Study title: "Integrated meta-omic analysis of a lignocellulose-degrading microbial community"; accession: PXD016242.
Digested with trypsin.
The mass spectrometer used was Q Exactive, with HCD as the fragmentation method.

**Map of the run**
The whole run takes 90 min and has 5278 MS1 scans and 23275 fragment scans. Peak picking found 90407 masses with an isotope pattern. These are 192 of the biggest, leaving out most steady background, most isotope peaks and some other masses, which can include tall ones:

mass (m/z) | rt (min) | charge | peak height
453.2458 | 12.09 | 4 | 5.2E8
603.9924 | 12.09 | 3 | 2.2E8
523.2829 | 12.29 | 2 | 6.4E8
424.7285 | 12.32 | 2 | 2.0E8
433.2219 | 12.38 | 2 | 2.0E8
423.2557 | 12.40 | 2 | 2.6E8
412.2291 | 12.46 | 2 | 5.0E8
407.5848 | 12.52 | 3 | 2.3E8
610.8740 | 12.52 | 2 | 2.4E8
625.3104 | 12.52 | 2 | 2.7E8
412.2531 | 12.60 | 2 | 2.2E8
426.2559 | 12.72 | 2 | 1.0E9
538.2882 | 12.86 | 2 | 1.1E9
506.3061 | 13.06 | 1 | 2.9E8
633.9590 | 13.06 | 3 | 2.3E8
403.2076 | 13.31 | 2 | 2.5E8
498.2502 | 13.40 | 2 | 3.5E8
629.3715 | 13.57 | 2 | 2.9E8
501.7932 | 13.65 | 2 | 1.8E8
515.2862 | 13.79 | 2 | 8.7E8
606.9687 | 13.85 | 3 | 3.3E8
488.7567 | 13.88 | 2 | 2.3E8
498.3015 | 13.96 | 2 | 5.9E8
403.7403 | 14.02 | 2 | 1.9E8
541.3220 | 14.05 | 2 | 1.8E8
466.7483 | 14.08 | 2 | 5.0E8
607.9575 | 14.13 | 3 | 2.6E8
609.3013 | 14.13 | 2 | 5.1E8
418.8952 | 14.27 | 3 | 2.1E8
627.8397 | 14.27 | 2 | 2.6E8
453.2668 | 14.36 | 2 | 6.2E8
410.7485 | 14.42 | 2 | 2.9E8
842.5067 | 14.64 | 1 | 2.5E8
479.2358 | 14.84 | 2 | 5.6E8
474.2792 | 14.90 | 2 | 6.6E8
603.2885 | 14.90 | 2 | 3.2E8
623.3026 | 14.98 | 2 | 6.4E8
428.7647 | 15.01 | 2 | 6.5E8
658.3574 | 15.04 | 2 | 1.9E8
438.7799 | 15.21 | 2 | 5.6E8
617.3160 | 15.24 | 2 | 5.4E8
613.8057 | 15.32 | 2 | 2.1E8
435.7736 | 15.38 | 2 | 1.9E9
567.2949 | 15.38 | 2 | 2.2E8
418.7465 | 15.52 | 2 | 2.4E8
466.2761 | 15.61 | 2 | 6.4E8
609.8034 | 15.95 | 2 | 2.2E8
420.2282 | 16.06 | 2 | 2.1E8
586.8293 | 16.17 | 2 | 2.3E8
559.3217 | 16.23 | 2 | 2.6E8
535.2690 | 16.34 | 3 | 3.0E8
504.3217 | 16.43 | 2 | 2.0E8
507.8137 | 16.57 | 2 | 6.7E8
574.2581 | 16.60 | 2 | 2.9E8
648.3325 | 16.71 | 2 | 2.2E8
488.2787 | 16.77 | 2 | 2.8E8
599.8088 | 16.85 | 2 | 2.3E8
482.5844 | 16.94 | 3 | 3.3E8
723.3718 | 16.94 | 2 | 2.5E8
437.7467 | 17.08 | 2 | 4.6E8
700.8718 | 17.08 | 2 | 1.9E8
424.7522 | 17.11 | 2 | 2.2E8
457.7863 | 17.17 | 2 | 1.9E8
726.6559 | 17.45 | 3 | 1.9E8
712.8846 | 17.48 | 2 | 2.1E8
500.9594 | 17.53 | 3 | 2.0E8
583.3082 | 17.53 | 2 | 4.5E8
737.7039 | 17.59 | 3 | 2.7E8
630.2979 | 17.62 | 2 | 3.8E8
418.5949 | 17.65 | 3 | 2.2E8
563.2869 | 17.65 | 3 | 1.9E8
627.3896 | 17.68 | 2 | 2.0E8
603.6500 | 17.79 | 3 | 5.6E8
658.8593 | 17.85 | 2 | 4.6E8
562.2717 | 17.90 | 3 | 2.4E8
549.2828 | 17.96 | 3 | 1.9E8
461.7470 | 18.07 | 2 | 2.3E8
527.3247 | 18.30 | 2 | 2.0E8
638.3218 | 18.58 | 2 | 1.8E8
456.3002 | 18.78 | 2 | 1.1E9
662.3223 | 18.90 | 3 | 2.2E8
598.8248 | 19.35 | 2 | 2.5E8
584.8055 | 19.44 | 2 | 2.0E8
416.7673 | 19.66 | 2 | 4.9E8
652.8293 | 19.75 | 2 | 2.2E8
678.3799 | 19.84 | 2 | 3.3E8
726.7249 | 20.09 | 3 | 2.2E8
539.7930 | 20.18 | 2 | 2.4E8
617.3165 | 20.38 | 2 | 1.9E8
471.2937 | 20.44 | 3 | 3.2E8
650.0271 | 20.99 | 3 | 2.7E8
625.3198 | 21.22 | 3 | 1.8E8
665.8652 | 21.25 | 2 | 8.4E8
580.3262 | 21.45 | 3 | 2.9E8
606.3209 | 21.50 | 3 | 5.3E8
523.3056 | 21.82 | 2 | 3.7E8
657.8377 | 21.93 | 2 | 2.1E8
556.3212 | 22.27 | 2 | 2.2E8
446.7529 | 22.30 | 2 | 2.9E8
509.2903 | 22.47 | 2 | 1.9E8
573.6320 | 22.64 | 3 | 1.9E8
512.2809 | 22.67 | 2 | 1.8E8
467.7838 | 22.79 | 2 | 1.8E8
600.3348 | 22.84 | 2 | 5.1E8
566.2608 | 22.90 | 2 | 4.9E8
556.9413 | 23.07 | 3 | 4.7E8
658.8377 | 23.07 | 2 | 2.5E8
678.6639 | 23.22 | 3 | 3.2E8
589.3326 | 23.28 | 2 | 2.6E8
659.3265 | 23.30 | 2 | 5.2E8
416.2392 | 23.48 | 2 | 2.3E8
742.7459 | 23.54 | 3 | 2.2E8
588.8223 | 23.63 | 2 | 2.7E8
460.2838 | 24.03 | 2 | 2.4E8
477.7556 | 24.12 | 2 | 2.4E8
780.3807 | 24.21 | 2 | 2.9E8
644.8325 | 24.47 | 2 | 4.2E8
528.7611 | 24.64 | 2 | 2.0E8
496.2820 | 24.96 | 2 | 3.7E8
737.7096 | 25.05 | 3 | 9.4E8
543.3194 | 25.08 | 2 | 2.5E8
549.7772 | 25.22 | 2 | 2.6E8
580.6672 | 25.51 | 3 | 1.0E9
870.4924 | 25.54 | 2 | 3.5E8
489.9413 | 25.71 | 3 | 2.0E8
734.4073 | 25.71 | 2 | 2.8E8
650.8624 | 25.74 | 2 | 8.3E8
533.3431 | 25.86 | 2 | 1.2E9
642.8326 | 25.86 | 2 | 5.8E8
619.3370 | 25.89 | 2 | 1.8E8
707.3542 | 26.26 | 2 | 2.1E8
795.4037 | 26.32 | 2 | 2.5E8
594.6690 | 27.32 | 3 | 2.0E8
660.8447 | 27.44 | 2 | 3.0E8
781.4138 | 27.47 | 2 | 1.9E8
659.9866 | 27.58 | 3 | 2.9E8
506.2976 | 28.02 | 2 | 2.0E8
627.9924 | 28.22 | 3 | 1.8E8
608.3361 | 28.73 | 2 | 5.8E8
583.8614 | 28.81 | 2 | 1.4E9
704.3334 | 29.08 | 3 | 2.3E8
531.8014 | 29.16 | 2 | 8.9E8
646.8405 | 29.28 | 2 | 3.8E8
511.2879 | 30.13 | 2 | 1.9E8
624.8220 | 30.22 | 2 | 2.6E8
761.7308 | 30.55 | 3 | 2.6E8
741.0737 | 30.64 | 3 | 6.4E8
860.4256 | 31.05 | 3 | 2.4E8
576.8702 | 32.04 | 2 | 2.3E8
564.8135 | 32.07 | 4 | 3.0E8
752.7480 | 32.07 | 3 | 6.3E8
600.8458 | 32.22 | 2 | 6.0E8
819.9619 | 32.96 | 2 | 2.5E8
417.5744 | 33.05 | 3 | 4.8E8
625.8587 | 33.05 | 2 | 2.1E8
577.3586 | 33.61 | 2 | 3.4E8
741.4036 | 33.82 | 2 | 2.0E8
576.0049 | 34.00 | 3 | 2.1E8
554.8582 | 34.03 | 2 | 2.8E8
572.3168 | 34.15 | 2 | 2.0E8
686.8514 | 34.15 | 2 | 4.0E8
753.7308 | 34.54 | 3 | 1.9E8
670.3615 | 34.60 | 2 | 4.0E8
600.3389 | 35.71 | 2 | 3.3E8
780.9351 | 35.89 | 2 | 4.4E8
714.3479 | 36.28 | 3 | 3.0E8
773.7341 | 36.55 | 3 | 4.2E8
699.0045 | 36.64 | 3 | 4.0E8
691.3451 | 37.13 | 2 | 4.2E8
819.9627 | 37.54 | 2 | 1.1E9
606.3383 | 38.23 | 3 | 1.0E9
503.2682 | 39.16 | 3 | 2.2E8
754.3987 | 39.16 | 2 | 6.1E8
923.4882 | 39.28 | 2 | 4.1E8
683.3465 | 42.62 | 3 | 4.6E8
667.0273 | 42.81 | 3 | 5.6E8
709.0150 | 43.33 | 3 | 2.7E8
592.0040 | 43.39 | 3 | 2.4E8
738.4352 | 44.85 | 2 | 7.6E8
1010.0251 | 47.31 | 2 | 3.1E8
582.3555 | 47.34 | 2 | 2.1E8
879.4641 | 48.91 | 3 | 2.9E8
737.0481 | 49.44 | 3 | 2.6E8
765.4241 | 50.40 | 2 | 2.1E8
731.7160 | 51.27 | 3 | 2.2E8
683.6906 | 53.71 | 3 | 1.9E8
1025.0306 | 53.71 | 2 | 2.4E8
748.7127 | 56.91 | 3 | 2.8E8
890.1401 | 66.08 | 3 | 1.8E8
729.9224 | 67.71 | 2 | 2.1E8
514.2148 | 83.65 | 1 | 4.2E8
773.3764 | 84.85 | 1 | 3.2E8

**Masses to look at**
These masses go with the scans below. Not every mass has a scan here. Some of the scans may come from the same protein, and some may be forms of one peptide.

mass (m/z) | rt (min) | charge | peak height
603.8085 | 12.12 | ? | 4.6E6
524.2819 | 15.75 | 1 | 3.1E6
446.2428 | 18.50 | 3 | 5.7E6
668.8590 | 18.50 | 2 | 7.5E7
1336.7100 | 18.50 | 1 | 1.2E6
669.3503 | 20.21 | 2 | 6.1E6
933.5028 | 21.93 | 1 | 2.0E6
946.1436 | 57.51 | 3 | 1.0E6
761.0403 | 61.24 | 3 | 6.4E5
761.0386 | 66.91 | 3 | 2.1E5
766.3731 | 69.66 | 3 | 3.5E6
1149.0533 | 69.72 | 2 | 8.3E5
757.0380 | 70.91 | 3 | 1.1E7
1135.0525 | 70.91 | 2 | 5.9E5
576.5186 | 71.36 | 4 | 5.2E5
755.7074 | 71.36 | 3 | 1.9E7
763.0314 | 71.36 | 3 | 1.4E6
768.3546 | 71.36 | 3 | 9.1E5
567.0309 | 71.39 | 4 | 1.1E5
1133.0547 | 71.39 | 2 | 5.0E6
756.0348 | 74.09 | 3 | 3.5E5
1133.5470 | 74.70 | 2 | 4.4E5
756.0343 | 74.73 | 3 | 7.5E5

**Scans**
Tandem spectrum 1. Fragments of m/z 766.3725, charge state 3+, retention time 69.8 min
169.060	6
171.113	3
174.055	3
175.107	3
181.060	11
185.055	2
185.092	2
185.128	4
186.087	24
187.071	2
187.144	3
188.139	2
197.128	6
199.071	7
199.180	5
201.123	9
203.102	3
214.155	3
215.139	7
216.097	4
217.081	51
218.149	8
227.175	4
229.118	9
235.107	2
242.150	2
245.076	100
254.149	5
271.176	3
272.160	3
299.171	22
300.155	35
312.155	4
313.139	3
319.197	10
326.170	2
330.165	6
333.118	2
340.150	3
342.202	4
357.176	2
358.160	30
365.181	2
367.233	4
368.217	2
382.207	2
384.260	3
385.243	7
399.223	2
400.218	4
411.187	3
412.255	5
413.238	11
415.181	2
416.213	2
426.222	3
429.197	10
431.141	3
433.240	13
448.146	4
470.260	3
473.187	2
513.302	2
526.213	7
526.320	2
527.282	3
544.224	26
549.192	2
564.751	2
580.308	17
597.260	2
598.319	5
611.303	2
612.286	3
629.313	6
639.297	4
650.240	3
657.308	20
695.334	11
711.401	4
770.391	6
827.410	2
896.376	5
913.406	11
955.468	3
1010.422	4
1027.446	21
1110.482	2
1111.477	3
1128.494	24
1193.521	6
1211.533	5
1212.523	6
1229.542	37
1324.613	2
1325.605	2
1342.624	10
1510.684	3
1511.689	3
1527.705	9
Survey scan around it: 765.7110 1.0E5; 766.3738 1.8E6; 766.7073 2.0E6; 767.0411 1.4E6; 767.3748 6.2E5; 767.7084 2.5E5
Annotation: y2 218.149, y3 319.197, y4 433.240, y5 580.308, y6 695.334, y7 913.406, y8 1027.446, y9 1128.494, y9++ 564.751, y10 1229.542, y11 1342.624, y13 1527.705, b2 245.076, b3 358.160, b4 429.197, b5 544.224, b6 657.308, b7 770.391, b8 827.410, b9 955.468, y2-NH3 201.123, y4-NH3 416.213, y7-NH3 896.376, y8-NH3 1010.422, y9-H2O 1110.482, y9-NH3 1111.477, y10-H2O 1211.533, y10-NH3 1212.523, y11-H2O 1324.613, y11-NH3 1325.605, y13-NH3 1510.684, b3-H2O 340.150, b4-H2O 411.187, b5-H2O 526.213, b6-H2O 639.297, a2 217.081, a3 330.165, a6 629.313, internal-IG 171.113, internal-TT-CO 175.107, internal-TT-H2O 185.092, internal-IA 185.128, internal-GQ 186.087, internal-AD 187.071, internal-IT-CO 187.144, internal-IT-H2O 197.128, internal-II-CO 199.180, internal-TT 203.102, internal-QI-CO 214.155, internal-IT 215.139, internal-TN 216.097, internal-II 227.175, internal-DI 229.118, internal-QI 242.150, internal-IGQ 299.171, internal-IAD 300.155, internal-NW(diox) 333.118, internal-DII 342.202, internal-DIIG 399.223, internal-GQIT 400.218, internal-IIGQ 412.255, internal-IADI 413.238, internal-NW(diox)D 448.146, internal-TNW(diox)D 549.192, y13-NH3 M+1 1511.689
Plausible peptides: {"DEIADIIGQITTNW(diox)DFNTAK": "90%"}
Source protein: Periplasmic sugar-binding protein (rbsB, B5Y8T2, Coprothermobacter proteolyticus)

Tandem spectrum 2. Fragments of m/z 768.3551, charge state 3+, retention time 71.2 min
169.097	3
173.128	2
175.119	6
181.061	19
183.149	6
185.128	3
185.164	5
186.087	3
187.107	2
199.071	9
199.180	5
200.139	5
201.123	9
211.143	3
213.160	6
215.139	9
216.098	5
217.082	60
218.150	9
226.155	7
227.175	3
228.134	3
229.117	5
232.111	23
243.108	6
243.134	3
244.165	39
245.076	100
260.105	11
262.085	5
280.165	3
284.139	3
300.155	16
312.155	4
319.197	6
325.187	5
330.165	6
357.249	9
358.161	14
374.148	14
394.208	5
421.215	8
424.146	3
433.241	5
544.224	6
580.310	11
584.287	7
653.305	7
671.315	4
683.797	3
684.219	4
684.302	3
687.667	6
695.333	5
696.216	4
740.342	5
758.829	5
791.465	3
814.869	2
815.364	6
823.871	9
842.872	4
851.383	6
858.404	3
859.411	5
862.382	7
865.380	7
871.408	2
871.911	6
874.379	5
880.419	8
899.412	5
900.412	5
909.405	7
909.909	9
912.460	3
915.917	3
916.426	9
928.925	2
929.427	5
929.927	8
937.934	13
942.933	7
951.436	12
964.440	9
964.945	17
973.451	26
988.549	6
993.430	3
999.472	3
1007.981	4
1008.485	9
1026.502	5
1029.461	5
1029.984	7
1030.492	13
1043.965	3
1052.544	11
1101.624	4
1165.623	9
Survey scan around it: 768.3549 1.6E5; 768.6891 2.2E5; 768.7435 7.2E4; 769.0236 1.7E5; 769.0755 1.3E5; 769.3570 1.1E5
Annotation: -
Plausible peptides: unidentified

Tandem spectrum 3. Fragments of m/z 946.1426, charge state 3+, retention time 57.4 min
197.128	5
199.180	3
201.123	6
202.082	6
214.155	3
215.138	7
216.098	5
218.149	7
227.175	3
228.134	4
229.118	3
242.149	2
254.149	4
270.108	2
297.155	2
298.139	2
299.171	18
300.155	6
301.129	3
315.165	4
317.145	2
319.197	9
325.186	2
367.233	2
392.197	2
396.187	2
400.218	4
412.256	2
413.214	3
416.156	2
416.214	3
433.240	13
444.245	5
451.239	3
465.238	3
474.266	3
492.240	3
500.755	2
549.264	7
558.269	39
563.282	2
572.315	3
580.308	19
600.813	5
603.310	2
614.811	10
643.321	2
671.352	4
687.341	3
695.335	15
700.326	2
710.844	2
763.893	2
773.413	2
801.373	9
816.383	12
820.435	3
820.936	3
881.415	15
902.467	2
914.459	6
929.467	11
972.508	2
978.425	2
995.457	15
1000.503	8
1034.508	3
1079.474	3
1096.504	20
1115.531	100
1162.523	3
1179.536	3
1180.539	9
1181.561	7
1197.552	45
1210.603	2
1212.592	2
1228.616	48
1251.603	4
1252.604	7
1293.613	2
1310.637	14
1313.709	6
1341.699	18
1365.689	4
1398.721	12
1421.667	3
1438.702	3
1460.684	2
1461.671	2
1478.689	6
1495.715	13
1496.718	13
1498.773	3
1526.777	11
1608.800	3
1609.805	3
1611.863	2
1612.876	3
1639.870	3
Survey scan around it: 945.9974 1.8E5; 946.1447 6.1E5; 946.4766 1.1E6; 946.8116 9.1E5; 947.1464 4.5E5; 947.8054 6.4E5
Compared with scan 1, the neutral mass is about 539.31 Da heavier. Shared peaks include that scan's y2, y3, y4, y5 and y6.
Annotation: y2 218.149, y3 319.197, y4 433.240, y5 580.308, y6 695.335, y7 881.415, y8 995.457, y9 1096.504, y10 1197.552, y11 1310.637, y12 1438.702, y13 1495.715, y14 1608.800, b2 202.082, b3 315.165, b4 416.214, b5 572.315, b6 687.341, b7 816.383, b8 929.467, b8++ 465.238, b9 1000.503, b9++ 500.755, b10 1115.531, b10++ 558.269, b11 1228.616, b11++ 614.811, b12 1341.699, b12++ 671.352, b13 1398.721, b14 1526.777, b14++ 763.893, b15 1639.870, b15++ 820.435, y2-NH3 201.123, y5-NH3 563.282, y8-NH3 978.425, y9-NH3 1079.474, y10-H2O 1179.536, y11-NH3 1293.613, y12-NH3 1421.667, y12-H2O++ 710.844, y13-NH3 1478.689, b3-H2O 297.155, b3-NH3 298.139, b9-NH3++ 492.240, b10-H2O++ 549.264, b11-H2O 1210.603, a9 972.508, a12 1313.709, a15 1611.863, internal-LT-H2O 197.128, internal-II-CO 199.180, internal-QI-CO 214.155, internal-LT 215.138, internal-TN 216.098, internal-II 227.175, internal-DI 229.118, internal-QI 242.149, internal-IAD 300.155, internal-NW 301.129, internal-TTN 317.145, internal-GQIT 400.218, internal-IIGQ 412.256, internal-NWD 416.156, internal-QITT 444.245, b15++ M+1 820.936, y13 M+1 1496.718, y14 M+1 1609.805, a15 M+1 1612.876
Plausible peptides: {"NSLTRDEIADIIGQITTNWDFNTAK": "99%"}
Source protein: Periplasmic sugar-binding protein (rbsB, B5Y8T2, Coprothermobacter proteolyticus)
Apparently also in the isolation window: LNANLLAFMEAVEGAAGAK/2 at m/z 945.49, with b2 228.134, b3 299.171, b4 413.214, y6 474.266, y7 603.310, y9 773.413, y13 1251.603

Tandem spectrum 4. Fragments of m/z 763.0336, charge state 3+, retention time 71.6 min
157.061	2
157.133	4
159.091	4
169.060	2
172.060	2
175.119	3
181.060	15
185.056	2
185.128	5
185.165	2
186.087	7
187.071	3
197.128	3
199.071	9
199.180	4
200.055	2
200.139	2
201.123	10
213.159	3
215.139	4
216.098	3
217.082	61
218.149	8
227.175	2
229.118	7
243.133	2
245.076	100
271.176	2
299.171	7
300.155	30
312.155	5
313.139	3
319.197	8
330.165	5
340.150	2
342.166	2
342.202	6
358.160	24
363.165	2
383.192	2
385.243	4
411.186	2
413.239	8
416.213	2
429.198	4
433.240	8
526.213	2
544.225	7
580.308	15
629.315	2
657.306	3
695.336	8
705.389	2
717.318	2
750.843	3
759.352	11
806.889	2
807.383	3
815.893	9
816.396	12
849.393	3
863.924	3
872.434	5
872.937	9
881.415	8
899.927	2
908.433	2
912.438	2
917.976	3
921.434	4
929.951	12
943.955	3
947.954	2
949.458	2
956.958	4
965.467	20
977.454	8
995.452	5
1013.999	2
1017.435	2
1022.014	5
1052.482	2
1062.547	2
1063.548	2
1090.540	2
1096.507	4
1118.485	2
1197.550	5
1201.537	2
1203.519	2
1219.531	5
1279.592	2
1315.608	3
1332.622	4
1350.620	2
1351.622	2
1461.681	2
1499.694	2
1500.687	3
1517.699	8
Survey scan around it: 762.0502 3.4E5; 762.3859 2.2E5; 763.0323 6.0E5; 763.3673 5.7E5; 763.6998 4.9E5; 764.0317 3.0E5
Annotation: -
Plausible peptides: unidentified

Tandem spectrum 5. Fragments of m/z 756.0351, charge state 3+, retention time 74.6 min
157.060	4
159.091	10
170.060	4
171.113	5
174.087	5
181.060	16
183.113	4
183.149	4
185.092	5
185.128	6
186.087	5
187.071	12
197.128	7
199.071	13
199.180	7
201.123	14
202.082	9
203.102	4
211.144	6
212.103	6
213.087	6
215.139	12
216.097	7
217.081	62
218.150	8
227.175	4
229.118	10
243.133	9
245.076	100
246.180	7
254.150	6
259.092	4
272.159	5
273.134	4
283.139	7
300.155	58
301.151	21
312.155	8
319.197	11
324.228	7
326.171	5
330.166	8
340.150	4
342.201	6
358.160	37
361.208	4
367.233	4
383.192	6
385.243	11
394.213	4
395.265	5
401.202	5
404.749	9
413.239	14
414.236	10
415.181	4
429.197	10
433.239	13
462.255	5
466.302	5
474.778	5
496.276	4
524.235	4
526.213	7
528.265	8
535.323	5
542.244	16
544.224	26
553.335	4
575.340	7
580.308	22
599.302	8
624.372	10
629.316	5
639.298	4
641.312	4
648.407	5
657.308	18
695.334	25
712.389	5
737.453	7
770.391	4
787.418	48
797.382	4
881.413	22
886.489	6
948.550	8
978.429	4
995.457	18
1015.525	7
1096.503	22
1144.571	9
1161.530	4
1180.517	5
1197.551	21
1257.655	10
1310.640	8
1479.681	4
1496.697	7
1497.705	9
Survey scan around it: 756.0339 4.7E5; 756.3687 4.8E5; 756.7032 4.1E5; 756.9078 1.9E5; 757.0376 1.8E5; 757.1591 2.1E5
Compared with scan 1, this peptide measures about 31.01 Da lighter. Shared peaks include that scan's b5, b6, b7, y2, y3, y4, y5 and y6. Moved by the same mass: that scan's y13 to 1496.697.
Annotation: y2 218.150, y3 319.197, y4 433.239, y5 580.308, y6 695.334, y7 881.413, y8 995.457, y9 1096.503, y10 1197.551, y11 1310.640, y13 1496.697, b2 245.076, b3 358.160, b4 429.197, b5 544.224, b6 657.308, b7 770.391, y2-NH3 201.123, y8-NH3 978.429, y10-NH3 1180.517, y13-NH3 1479.681, b3-H2O 340.150, b5-H2O 526.213, b6-H2O 639.298, a2 217.081, a3 330.166, a4 401.202, a6 629.316, internal-IG 171.113, internal-TT-H2O 185.092, internal-IA 185.128, internal-AD 187.071, internal-IT-H2O 197.128, internal-II-CO 199.180, internal-TT 203.102, internal-IT 215.139, internal-TN 216.097, internal-II 227.175, internal-DI 229.118, internal-EI 243.133, internal-IAD 300.155, internal-DII 342.201, internal-IADI 413.239, immonium W 159.091, y13 M+1 1497.705
Plausible peptides: {"DEIADIIGQ(deam)ITTNWDFNTAK": "90%", "DEIADIIGQITTNWDFNTAK isolated at M+1": "5%"}
Deamidation and a 13C precursor both add about 1 Da.
Source protein: Periplasmic sugar-binding protein (rbsB, B5Y8T2, Coprothermobacter proteolyticus)

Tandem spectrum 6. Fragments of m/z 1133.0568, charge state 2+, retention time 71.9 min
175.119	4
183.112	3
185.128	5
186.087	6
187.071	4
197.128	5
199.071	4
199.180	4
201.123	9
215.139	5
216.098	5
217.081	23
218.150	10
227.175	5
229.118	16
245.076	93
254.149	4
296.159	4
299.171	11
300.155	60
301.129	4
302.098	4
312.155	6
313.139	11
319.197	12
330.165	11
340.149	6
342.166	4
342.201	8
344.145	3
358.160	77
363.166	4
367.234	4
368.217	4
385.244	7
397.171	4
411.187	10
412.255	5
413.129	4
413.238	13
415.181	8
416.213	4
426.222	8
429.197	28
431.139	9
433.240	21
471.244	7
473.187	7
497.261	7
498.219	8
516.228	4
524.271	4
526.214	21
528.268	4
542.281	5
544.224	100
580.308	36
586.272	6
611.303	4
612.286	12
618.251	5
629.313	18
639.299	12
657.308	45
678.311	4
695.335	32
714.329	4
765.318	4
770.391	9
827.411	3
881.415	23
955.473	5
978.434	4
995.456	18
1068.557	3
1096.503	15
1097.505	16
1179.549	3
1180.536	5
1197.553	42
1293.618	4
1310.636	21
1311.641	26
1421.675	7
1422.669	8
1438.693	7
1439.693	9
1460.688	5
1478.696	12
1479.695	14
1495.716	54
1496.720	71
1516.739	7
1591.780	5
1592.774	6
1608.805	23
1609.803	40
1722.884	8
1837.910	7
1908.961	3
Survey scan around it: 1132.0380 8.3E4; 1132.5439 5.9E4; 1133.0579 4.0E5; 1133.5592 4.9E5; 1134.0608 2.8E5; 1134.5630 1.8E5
Relative to scan 5, this peptide measures about 0.98 Da lighter. Recurring here: scan 5's y4, y5, y6, y7, y8, y9, y10 and y11. Shifted by that mass: that scan's y13 to 1495.716.
Annotation: y2 218.150, y3 319.197, y4 433.240, y5 580.308, y6 695.335, y7 881.415, y8 995.456, y9 1096.503, y10 1197.553, y11 1310.636, y12 1438.693, y13 1495.716, y14 1608.805, b2 245.076, b3 358.160, b4 429.197, b5 544.224, b6 657.308, b7 770.391, b8 827.411, b9 955.473, b10 1068.557, y2-NH3 201.123, y4-NH3 416.213, y6-NH3 678.311, y8-NH3 978.434, y10-H2O 1179.549, y10-NH3 1180.536, y11-NH3 1293.618, y12-NH3 1421.675, y13-NH3 1478.696, y14-NH3 1591.780, b3-H2O 340.149, b4-H2O 411.187, b5-H2O 526.214, b6-H2O 639.299, a2 217.081, a3 330.165, a5 516.228, a6 629.313, internal-IA 185.128, internal-GQ 186.087, internal-AD 187.071, internal-IT-H2O 197.128, internal-II-CO 199.180, internal-IT 215.139, internal-TN 216.098, internal-II 227.175, internal-DI 229.118, internal-IGQ 299.171, internal-IAD 300.155, internal-NW 301.129, internal-DII 342.201, internal-FNT 363.166, internal-IIGQ 412.255, internal-IADI 413.238, y9 M+1 1097.505, y11 M+1 1311.641, y12-NH3 M+1 1422.669, y12 M+1 1439.693, y13-NH3 M+1 1479.695, y13 M+1 1496.720, y14-NH3 M+1 1592.774, y14 M+1 1609.803
Plausible peptides: {"DEIADIIGQITTNWDFNTAK": "99%"}
Source protein: Periplasmic sugar-binding protein (rbsB, B5Y8T2, Coprothermobacter proteolyticus)

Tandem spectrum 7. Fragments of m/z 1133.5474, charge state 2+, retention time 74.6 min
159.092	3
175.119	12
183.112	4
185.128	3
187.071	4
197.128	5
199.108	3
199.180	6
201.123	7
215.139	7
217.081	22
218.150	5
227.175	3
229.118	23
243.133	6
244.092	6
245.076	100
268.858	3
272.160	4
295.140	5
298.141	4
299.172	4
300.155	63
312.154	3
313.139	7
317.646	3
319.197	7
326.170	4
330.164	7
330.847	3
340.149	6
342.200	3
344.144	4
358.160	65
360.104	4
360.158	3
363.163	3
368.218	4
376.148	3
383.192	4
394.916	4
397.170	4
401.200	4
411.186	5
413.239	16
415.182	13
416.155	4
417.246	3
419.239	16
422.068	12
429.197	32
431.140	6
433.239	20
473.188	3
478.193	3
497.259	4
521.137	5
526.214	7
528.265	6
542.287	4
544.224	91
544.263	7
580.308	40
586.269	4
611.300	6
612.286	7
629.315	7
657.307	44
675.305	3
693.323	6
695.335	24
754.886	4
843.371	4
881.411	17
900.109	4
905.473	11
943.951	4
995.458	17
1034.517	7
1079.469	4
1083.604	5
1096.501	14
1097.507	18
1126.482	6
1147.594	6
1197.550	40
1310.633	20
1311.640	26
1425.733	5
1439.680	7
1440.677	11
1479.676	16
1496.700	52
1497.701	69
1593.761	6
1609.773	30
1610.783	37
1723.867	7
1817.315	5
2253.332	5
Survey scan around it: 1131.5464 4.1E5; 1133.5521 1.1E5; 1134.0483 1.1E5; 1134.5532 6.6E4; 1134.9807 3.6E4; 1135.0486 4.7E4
Same neutral mass as scan 5, at another charge and at about the same time. Shared peaks include that scan's y5, y6, y7, y8, y9, y10, y11 and y13.
Annotation: y2 218.150, y3 319.197, y4 433.239, y5 580.308, y6 695.335, y7 881.411, y8 995.458, y9 1096.501, y10 1197.550, y11 1310.633, y12 1439.680, y13 1496.700, y14 1609.773, b2 245.076, b3 358.160, b4 429.197, b5 544.224, b6 657.307, y2-NH3 201.123, y9-NH3 1079.469, y13-NH3 1479.676, b3-H2O 340.149, b4-H2O 411.186, b5-H2O 526.214, a2 217.081, a3 330.164, a4 401.200, a6 629.315, internal-IA 185.128, internal-AD 187.071, internal-IT-H2O 197.128, internal-II-CO 199.180, internal-IT 215.139, internal-II 227.175, internal-DI 229.118, internal-EI 243.133, internal-IAD 300.155, internal-DII 342.200, internal-FNT 363.163, internal-IADI 413.239, internal-NWD 416.155, internal-DFNT 478.193, immonium W 159.092, y9 M+1 1097.507, y11 M+1 1311.640, y12 M+1 1440.677, y13 M+1 1497.701, y14 M+1 1610.783
Plausible peptides: {"DEIADIIGQ(deam)ITTNWDFNTAK": "99%"}
Source protein: Periplasmic sugar-binding protein (rbsB, B5Y8T2, Coprothermobacter proteolyticus)

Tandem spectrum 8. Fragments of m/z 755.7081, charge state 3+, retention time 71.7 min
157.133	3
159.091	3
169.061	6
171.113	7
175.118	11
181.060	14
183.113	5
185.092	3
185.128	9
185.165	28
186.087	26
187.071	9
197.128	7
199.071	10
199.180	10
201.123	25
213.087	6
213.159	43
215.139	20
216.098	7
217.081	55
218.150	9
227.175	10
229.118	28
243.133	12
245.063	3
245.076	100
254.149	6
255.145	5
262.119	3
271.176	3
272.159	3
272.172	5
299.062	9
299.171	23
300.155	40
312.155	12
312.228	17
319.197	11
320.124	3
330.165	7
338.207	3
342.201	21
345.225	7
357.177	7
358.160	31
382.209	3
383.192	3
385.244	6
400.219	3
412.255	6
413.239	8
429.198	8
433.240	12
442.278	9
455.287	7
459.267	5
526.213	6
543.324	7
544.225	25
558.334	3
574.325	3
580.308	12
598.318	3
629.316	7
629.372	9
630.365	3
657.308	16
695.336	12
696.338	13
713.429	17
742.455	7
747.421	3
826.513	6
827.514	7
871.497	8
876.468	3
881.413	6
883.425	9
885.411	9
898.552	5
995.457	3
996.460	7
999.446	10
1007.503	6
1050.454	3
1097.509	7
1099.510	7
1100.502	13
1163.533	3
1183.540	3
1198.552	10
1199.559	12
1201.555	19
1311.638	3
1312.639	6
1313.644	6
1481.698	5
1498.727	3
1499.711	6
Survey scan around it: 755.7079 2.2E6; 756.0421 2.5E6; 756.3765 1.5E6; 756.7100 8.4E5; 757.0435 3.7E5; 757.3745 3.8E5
Same neutral mass as scan 6, at another charge and at about the same time. Recurring here: that scan's b6, y2, y3, y4, y5, y6, y7 and y8.
Annotation: y2 218.150, y3 319.197, y4 433.240, y5 580.308, y6 695.336, y7 881.413, y8 995.457, b2 245.076, b3 358.160, b4 429.198, b5 544.225, b6 657.308, y2-NH3 201.123, b5-H2O 526.213, a2 217.081, a3 330.165, a6 629.316, internal-IGQ 299.171, internal-IAD 300.155, internal-DII 342.201, internal-GQIT 400.219, internal-IIGQ 412.255, internal-IADI 413.239, immonium W 159.091
Plausible peptides: {"DEIADIIGQITTNWDFNTAK": "99%"}
Source protein: Periplasmic sugar-binding protein (rbsB, B5Y8T2, Coprothermobacter proteolyticus)

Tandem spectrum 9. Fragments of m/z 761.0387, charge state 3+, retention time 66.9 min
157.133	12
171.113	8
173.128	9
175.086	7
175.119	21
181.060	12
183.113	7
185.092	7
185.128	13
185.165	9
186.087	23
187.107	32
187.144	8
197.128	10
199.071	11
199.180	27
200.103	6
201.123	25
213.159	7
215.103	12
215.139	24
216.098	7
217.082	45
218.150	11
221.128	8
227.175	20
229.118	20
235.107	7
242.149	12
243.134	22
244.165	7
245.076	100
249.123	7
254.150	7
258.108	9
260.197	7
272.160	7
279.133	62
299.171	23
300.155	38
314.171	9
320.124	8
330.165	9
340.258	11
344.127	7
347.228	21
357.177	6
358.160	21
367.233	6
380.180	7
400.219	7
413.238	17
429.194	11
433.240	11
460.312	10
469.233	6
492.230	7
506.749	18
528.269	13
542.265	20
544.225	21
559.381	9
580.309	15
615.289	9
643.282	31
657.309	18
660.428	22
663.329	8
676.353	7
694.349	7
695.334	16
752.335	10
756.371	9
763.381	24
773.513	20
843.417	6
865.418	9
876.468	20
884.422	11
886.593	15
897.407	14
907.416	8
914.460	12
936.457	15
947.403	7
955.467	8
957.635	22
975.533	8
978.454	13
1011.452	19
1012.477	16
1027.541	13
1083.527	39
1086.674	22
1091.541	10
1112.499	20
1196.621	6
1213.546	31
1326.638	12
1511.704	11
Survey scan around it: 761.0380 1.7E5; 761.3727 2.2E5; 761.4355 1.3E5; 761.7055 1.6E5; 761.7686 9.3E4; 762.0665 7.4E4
Against scan 8, this peptide measures about 15.99 Da heavier. Shared peaks include scan 8's b3, b4, b5, b6, y2, y4, y5 and y6. Shifted by that mass: that scan's y7 to 897.407, y8 to 1011.452.
Annotation: y2 218.150, y4 433.240, y5 580.309, y6 695.334, y7 897.407, y8 1011.452, y9 1112.499, y10 1213.546, y11 1326.638, y13 1511.704, y19++ 1083.527, b2 245.076, b3 358.160, b4 429.194, b5 544.225, b6 657.309, b9 955.467, y2-NH3 201.123, a2 217.082, a3 330.165, internal-IGQ 299.171, internal-IAD 300.155, internal-EIA 314.171, internal-GQIT 400.219, internal-IADI 413.238
Plausible peptides: {"DEIADIIGQITTNW(ox)DFNTAK": "90%"}
Source protein: Periplasmic sugar-binding protein (rbsB, B5Y8T2, Coprothermobacter proteolyticus)

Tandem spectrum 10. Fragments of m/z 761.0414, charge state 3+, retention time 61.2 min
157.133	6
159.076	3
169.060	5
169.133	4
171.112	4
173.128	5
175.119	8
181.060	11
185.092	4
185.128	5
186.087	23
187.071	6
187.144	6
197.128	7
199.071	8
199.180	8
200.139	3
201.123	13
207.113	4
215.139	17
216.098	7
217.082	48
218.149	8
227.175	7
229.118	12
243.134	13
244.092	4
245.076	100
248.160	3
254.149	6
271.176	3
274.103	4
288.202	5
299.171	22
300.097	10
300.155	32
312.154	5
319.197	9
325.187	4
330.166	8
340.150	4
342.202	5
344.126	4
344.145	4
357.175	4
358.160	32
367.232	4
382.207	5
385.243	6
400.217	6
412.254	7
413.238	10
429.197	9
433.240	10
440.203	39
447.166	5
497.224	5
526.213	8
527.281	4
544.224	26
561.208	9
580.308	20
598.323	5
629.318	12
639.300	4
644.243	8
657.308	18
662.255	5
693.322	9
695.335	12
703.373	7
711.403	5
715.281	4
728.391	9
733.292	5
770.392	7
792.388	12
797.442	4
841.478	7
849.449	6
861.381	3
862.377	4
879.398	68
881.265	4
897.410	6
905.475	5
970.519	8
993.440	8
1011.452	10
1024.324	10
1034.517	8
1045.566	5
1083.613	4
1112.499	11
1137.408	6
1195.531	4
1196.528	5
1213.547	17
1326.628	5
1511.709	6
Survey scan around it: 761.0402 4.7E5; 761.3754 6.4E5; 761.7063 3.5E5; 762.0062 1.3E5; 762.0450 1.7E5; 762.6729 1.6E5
Same precursor as scan 9, but 6 min earlier. Recurring here: that scan's y5, y6, y7, y8, y9, y10, y11 and y13.
Annotation: y2 218.149, y3 319.197, y4 433.240, y5 580.308, y6 695.335, y7 897.410, y8 1011.452, y9 1112.499, y10 1213.547, y11 1326.628, y13 1511.709, b2 245.076, b3 358.160, b4 429.197, b5 544.224, b6 657.308, b7 770.392, y2-H2O 200.139, y2-NH3 201.123, y7-H2O 879.398, y7-H2O++ 440.203, y8-H2O 993.440, y8-H2O++ 497.224, y10-H2O 1195.531, y10-NH3 1196.528, b3-H2O 340.150, b5-H2O 526.213, b6-H2O 639.300, a2 217.082, a3 330.166, a6 629.318, internal-IA-CO 157.133, internal-AD-CO 159.076, internal-IG 171.112, internal-IA 185.128, internal-GQ 186.087, internal-AD 187.071, internal-IT-CO 187.144, internal-IT-H2O 197.128, internal-II-CO 199.180, internal-IT 215.139, internal-TN 216.098, internal-II 227.175, internal-DI 229.118, internal-EI 243.134, internal-IGQ 299.171, internal-IAD 300.155, internal-DII 342.202, internal-GQIT 400.217, internal-IIGQ 412.254, internal-IADI 413.238
Plausible peptides: {"DEIADIIGQITTNW(ox)DFNTAK": "90%"}
Source protein: Periplasmic sugar-binding protein (rbsB, B5Y8T2, Coprothermobacter proteolyticus)

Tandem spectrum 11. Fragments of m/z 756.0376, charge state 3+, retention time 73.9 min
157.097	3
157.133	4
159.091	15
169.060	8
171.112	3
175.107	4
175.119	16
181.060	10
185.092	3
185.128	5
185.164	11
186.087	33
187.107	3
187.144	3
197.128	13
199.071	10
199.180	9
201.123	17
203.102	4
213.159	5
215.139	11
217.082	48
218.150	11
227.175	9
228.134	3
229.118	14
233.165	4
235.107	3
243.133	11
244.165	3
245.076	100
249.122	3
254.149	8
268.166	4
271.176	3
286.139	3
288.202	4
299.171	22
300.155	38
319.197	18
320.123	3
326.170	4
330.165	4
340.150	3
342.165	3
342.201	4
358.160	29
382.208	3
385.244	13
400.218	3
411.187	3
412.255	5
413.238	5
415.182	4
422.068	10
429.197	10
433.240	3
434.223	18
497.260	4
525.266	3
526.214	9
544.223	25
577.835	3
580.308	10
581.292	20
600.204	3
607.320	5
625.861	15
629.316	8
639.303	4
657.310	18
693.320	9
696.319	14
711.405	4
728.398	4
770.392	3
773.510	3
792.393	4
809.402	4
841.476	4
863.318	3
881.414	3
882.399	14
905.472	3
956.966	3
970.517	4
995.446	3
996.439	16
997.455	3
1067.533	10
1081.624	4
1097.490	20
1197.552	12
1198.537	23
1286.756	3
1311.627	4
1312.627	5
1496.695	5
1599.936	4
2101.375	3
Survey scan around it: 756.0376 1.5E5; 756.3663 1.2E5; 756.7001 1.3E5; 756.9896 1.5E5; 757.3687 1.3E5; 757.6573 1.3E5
The same precursor as scan 5. A modification may sit on another residue here, which would move the fragments between the two sites. Recurring here: that scan's b3, b4, b5, b6, b7, y2, y3 and y13.
Annotation: y2 218.150, y3 319.197, y4 434.223, y5 581.292, y6 696.319, y7 882.399, y8 996.439, y9 1097.490, y10 1198.537, y11 1311.627, y13 1496.695, b2 245.076, b3 358.160, b4 429.197, b5 544.223, b6 657.310, b7 770.392, y2-NH3 201.123, b3-H2O 340.150, b4-H2O 411.187, b5-H2O 526.214, b6-H2O 639.303, b8-H2O 809.402, a2 217.082, a3 330.165, a6 629.316, internal-IA-CO 157.133, internal-IG 171.112, internal-TT-CO 175.107, internal-TT-H2O 185.092, internal-IA 185.128, internal-GQ 186.087, internal-IT-CO 187.144, internal-IT-H2O 197.128, internal-II-CO 199.180, internal-TT 203.102, internal-IT 215.139, internal-II 227.175, internal-DI 229.118, internal-EI 243.133, internal-IGQ 299.171, internal-IAD 300.155, internal-DII 342.201, internal-GQIT 400.218, internal-IIGQ 412.255, internal-IADI 413.238, immonium W 159.091, y11 M+1 1312.627
Plausible peptides: {"DEIADIIGQITTNWDFN(deam)TAK": "98%"}
Source protein: Periplasmic sugar-binding protein (rbsB, B5Y8T2, Coprothermobacter proteolyticus)

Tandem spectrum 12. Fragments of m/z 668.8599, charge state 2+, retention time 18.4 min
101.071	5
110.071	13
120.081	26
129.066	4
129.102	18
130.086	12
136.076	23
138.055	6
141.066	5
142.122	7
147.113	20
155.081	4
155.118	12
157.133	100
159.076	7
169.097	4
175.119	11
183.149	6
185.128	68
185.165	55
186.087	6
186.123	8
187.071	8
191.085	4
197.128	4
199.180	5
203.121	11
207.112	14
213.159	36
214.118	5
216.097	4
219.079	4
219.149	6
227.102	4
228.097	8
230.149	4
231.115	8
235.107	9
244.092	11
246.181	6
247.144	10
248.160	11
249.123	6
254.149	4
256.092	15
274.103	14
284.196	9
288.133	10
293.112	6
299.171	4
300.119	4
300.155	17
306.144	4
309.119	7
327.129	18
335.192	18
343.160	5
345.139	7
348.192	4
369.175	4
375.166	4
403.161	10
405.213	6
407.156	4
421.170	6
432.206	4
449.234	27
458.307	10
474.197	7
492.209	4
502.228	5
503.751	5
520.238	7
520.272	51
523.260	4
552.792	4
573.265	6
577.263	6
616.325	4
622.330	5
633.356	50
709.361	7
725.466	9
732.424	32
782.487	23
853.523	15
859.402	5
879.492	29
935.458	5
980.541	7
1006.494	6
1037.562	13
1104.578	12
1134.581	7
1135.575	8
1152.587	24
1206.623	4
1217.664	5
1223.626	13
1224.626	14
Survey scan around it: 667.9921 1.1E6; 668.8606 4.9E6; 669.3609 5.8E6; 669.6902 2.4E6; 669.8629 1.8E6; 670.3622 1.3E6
Annotation: y1 147.113, y2 248.160, y3 335.192, y4 449.234, y5 520.272, y6 633.356, y7 732.424, y8 879.492, y9 980.541, y10 1037.562, y11 1152.587, y12 1223.626, b2 185.128, b3 300.155, y1-H2O 129.102, y1-NH3 130.086, y2-H2O 230.149, y4-NH3 432.206, y6-NH3 616.325, y11-H2O 1134.581, a2 157.133, internal-GT-H2O 141.066, internal-GT 159.076, internal-VI-CO 185.165, internal-AN 186.087, internal-AD 187.071, internal-VI 213.159, internal-FV-CO 219.149, internal-ADG 244.092, internal-FV 247.144, internal-TF 249.123, internal-DGT-H2O 256.092, internal-DGT 274.103, internal-VIA 284.196, internal-GTF-H2O 288.133, internal-IAN 299.171, internal-GTF 306.144, internal-ADGT 345.139, internal-TFV 348.192, internal-GTFV 405.213, internal-DGTF 421.170, immonium F 120.081, y11-H2O M+1 1135.575, y12 M+1 1224.626
Plausible peptides: {"IADGTFVIANSTK": "99%"}
Source protein: Periplasmic sugar-binding protein (rbsB, B5Y8T2, Coprothermobacter proteolyticus)

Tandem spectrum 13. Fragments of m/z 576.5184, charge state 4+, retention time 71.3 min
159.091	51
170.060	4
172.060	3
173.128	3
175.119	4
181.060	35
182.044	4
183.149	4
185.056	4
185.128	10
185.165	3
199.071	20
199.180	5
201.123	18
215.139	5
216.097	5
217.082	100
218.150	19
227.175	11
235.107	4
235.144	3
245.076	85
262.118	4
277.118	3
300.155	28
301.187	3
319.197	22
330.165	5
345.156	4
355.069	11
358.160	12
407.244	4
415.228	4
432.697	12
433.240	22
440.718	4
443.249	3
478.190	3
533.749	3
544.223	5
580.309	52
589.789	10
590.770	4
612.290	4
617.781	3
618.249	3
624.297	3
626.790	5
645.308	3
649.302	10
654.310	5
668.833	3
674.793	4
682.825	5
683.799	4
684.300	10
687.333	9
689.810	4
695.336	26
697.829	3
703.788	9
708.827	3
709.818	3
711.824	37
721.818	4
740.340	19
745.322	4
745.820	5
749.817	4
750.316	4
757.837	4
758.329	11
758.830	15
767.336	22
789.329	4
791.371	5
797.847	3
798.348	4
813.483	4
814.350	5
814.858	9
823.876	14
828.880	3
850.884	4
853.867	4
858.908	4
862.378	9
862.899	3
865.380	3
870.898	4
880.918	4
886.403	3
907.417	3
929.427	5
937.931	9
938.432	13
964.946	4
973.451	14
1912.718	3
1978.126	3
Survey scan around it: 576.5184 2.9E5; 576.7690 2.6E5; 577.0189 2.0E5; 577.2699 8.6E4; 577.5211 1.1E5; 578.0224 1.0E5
Compared with scan 8, the neutral mass is about 37.94 Da heavier. The peaks in common include scan 8's b2, b3, b5, y2, y3, y4 and y5.
Annotation: y2 218.150, y3 319.197, y4 433.240, y5 580.309, y10++ 618.249, y11++ 674.793, y13++ 767.336, y14++ 823.876, y16++ 937.931, y17++ 973.451, b2 245.076, b3 358.160, b5 544.223, y2-NH3 201.123, y3-H2O 301.187, y4-H2O 415.228, y13-H2O++ 758.329, y16-NH3++ 929.427, a2 217.082, a3 330.165, internal-IA 185.128, internal-II-CO 199.180, internal-IT 215.139, internal-TN 216.097, internal-II 227.175, internal-FN 262.118, internal-IAD 300.155, immonium W 159.091, y13-H2O++ M+1 758.830, y16++ M+1 938.432
Plausible peptides: {"DEIADIIGQITTNWDFNTAK plus a calcium ion in place of two protons (+37.947 Da), site not determined": "90%"}
Source protein: Periplasmic sugar-binding protein (rbsB, B5Y8T2, Coprothermobacter proteolyticus)

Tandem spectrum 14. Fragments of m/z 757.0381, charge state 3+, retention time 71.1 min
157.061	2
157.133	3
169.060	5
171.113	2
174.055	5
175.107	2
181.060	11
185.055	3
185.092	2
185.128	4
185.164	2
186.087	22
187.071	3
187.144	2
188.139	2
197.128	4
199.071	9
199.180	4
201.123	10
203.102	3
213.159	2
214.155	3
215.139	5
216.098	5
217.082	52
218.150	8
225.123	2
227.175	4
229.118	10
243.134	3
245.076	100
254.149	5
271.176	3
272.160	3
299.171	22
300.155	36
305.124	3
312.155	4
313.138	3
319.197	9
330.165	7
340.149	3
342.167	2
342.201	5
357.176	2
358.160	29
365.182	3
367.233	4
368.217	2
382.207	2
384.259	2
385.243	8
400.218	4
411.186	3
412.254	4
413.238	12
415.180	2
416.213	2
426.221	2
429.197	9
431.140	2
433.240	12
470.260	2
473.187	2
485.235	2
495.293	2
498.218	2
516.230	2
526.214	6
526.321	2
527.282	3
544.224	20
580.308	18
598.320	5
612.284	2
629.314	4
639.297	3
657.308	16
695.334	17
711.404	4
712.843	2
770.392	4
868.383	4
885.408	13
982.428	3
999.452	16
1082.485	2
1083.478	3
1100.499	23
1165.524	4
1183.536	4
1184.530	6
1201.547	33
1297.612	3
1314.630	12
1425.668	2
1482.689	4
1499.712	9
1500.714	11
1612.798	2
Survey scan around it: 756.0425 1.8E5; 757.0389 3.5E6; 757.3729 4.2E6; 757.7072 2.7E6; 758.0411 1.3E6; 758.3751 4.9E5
Against scan 8, this peptide measures about 3.99 Da heavier. The peaks in common include scan 8's b4, b5, b6, y2, y3, y4, y5 and y6. Shifted by that mass: scan 8's y7 to 885.408, y8 to 999.452.
Annotation: y2 218.150, y3 319.197, y4 433.240, y5 580.308, y6 695.334, y7 885.408, y8 999.452, y9 1100.499, y10 1201.547, y11 1314.630, y13 1499.712, y14 1612.798, b2 245.076, b3 358.160, b4 429.197, b5 544.224, b6 657.308, b7 770.392, y2-NH3 201.123, y4-NH3 416.213, y7-NH3 868.383, y8-NH3 982.428, y9-H2O 1082.485, y9-NH3 1083.478, y10-H2O 1183.536, y10-NH3 1184.530, y11-NH3 1297.612, y12-NH3 1425.668, y12-H2O++ 712.843, y13-NH3 1482.689, b3-H2O 340.149, b4-H2O 411.186, b5-H2O 526.214, b6-H2O 639.297, a2 217.082, a3 330.165, a5 516.230, a6 629.314, internal-IA-CO 157.133, internal-IG 171.113, internal-TT-CO 175.107, internal-TT-H2O 185.092, internal-IA 185.128, internal-GQ 186.087, internal-AD 187.071, internal-IT-CO 187.144, internal-IT-H2O 197.128, internal-II-CO 199.180, internal-TT 203.102, internal-IT 215.139, internal-TN 216.098, internal-EI-H2O 225.123, internal-II 227.175, internal-DI 229.118, internal-EI 243.134, internal-IGQ 299.171, internal-IAD 300.155, internal-NW(kyn) 305.124, internal-DII 342.201, internal-GQIT 400.218, internal-IIGQ 412.254, internal-IADI 413.238, y13 M+1 1500.714
Plausible peptides: {"DEIADIIGQITTNW(kyn)DFNTAK": "90%"}
Source protein: Periplasmic sugar-binding protein (rbsB, B5Y8T2, Coprothermobacter proteolyticus)

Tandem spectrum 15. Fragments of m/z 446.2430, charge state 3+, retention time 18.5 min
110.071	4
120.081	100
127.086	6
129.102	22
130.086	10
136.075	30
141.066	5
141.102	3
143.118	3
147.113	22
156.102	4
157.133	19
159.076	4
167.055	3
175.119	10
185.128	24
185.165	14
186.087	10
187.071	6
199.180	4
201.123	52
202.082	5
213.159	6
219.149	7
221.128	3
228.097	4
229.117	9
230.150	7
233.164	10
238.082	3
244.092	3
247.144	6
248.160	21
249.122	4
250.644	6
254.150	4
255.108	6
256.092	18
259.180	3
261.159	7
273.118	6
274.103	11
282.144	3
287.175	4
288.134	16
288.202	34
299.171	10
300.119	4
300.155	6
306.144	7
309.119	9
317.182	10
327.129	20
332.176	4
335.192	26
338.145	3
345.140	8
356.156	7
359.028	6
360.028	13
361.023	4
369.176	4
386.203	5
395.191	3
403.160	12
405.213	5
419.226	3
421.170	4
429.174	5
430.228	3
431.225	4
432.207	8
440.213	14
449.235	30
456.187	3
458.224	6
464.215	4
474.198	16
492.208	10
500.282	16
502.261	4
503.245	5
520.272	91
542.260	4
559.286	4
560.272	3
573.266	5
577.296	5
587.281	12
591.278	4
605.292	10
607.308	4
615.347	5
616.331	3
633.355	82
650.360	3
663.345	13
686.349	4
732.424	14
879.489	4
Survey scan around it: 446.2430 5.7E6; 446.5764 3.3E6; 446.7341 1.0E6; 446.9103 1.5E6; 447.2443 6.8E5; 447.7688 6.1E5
Same neutral mass as scan 12, at another charge and at about the same time. The peaks in common include scan 12's y1, y2, y3, y4, y5, y6, y7 and y8.
Annotation: y1 147.113, y2 248.160, y3 335.192, y4 449.235, y5 520.272, y6 633.355, y6++ 317.182, y7 732.424, y8 879.489, b2 185.128, b3 300.155, b5 458.224, b6 605.292, y1-H2O 129.102, y1-NH3 130.086, y2-H2O 230.150, y4-H2O 431.225, y4-NH3 432.207, y5-H2O 502.261, y5-NH3 503.245, y6-H2O 615.347, y6-NH3 616.331, b3-H2O 282.144, b5-H2O 440.213, b6-H2O 587.281, b7-H2O 686.349, a2 157.133, a5 430.228, a6 577.296, internal-GT-H2O 141.066, internal-GT 159.076, internal-VI-CO 185.165, internal-AN 186.087, internal-AD 187.071, internal-NS 202.082, internal-VI 213.159, internal-FV-CO 219.149, internal-TF-CO 221.128, internal-ADG 244.092, internal-FV 247.144, internal-TF 249.122, internal-ANS-H2O 255.108, internal-DGT-H2O 256.092, internal-ANS 273.118, internal-DGT 274.103, internal-GTF-H2O 288.134, internal-IAN 299.171, internal-GTF 306.144, internal-ADGT 345.140, internal-IANS 386.203, internal-GTFV 405.213, internal-DGTF 421.170, immonium F 120.081
Plausible peptides: {"IADGTFVIANSTK": "99%"}
Source protein: Periplasmic sugar-binding protein (rbsB, B5Y8T2, Coprothermobacter proteolyticus)

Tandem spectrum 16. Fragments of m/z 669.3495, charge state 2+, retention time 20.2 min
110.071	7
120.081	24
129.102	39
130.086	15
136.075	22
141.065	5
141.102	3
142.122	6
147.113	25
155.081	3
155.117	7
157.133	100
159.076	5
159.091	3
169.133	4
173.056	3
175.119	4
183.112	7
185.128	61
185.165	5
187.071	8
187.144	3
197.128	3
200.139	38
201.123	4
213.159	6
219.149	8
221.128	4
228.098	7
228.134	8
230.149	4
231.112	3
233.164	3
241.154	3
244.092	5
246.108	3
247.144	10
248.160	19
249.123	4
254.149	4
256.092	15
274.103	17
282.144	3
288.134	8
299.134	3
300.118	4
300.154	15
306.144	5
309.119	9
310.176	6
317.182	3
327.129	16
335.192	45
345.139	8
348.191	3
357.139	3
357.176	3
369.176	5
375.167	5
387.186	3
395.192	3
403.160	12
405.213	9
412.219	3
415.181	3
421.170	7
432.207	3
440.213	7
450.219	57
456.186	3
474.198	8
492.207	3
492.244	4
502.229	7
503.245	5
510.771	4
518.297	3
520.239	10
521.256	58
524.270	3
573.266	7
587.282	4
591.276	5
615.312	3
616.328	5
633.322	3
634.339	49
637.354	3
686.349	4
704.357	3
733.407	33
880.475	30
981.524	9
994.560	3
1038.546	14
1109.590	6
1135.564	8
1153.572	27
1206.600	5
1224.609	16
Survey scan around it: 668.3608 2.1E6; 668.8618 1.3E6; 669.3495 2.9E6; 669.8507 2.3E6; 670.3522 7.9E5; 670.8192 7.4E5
Compared with scan 15, this peptide measures about 0.98 Da heavier. Recurring here: scan 15's b2, b3, y1, y2 and y3. Moved by the same mass: scan 15's y4 to 450.219, y5 to 521.256, y6 to 634.339, y7 to 733.407, y8 to 880.475.
Annotation: y1 147.113, y2 248.160, y3 335.192, y4 450.219, y5 521.256, y6 634.339, y7 733.407, y8 880.475, y9 981.524, y10 1038.546, y11 1153.572, y12 1224.609, b2 185.128, b3 300.154, b4 357.176, b7 704.357, y1-H2O 129.102, y1-NH3 130.086, y2-H2O 230.149, y3-H2O 317.182, y4-H2O 432.207, y5-H2O 503.245, y6-H2O 616.328, y10-H2O++ 510.771, y11-H2O 1135.564, y12-H2O 1206.600, b3-H2O 282.144, b5-H2O 440.213, b6-H2O 587.282, b7-H2O 686.349, a2 157.133, internal-GT-H2O 141.065, internal-GT 159.076, internal-DG 173.056, internal-VI-CO 185.165, internal-AD 187.071, internal-VI 213.159, internal-FV-CO 219.149, internal-TF-CO 221.128, internal-TF-H2O 231.112, internal-ADG 244.092, internal-FV 247.144, internal-TF 249.123, internal-DGT-H2O 256.092, internal-DGT 274.103, internal-GTF-H2O 288.134, internal-GTF 306.144, internal-ADGT 345.139, internal-TFV 348.191, internal-IAN(deam)S 387.186, internal-GTFV 405.213, internal-DGTF 421.170, immonium F 120.081
Plausible peptides: {"IADGTFVIAN(deam)STK": "99%"}
Source protein: Periplasmic sugar-binding protein (rbsB, B5Y8T2, Coprothermobacter proteolyticus)

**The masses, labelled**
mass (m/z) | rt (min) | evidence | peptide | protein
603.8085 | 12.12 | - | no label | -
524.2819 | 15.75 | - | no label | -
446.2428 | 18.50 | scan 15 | IADGTFVIANSTK | rbsB
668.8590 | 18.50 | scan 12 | IADGTFVIANSTK | rbsB
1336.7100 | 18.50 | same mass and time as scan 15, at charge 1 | IADGTFVIANSTK | rbsB
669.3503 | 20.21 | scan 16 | IADGTFVIAN(deam)STK | rbsB
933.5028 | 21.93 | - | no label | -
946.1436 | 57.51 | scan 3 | NSLTRDEIADIIGQITTNWDFNTAK | rbsB
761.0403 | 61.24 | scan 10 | DEIADIIGQITTNW(ox)DFNTAK | rbsB
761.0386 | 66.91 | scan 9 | DEIADIIGQITTNW(ox)DFNTAK | rbsB
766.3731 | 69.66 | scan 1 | DEIADIIGQITTNW(diox)DFNTAK | rbsB
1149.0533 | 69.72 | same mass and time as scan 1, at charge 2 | DEIADIIGQITTNW(diox)DFNTAK | rbsB
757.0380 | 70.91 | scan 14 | DEIADIIGQITTNW(kyn)DFNTAK | rbsB
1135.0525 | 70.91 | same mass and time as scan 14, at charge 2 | DEIADIIGQITTNW(kyn)DFNTAK | rbsB
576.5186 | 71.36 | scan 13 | DEIADIIGQITTNWDFNTAK plus a calcium ion in place of two protons (+37.947 Da), site not determined | rbsB
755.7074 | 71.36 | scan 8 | DEIADIIGQITTNWDFNTAK | rbsB
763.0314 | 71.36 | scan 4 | no label | -
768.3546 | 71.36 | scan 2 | no label | -
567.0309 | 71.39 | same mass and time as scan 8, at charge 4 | DEIADIIGQITTNWDFNTAK | rbsB
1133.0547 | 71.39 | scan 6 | DEIADIIGQITTNWDFNTAK | rbsB
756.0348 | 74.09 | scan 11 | DEIADIIGQITTNWDFN(deam)TAK | rbsB
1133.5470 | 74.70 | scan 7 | DEIADIIGQ(deam)ITTNWDFNTAK | rbsB
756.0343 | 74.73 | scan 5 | DEIADIIGQ(deam)ITTNWDFNTAK | rbsB

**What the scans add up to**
- Scans 1, 3, 5, 6, 7, 8, 9, 10, 11, 12, 13, 14, 15 and 16: 3 peptides of Periplasmic sugar-binding protein (rbsB, B5Y8T2, Coprothermobacter proteolyticus). These scans cover residues 186-198 and 206-230 of its 370 residues.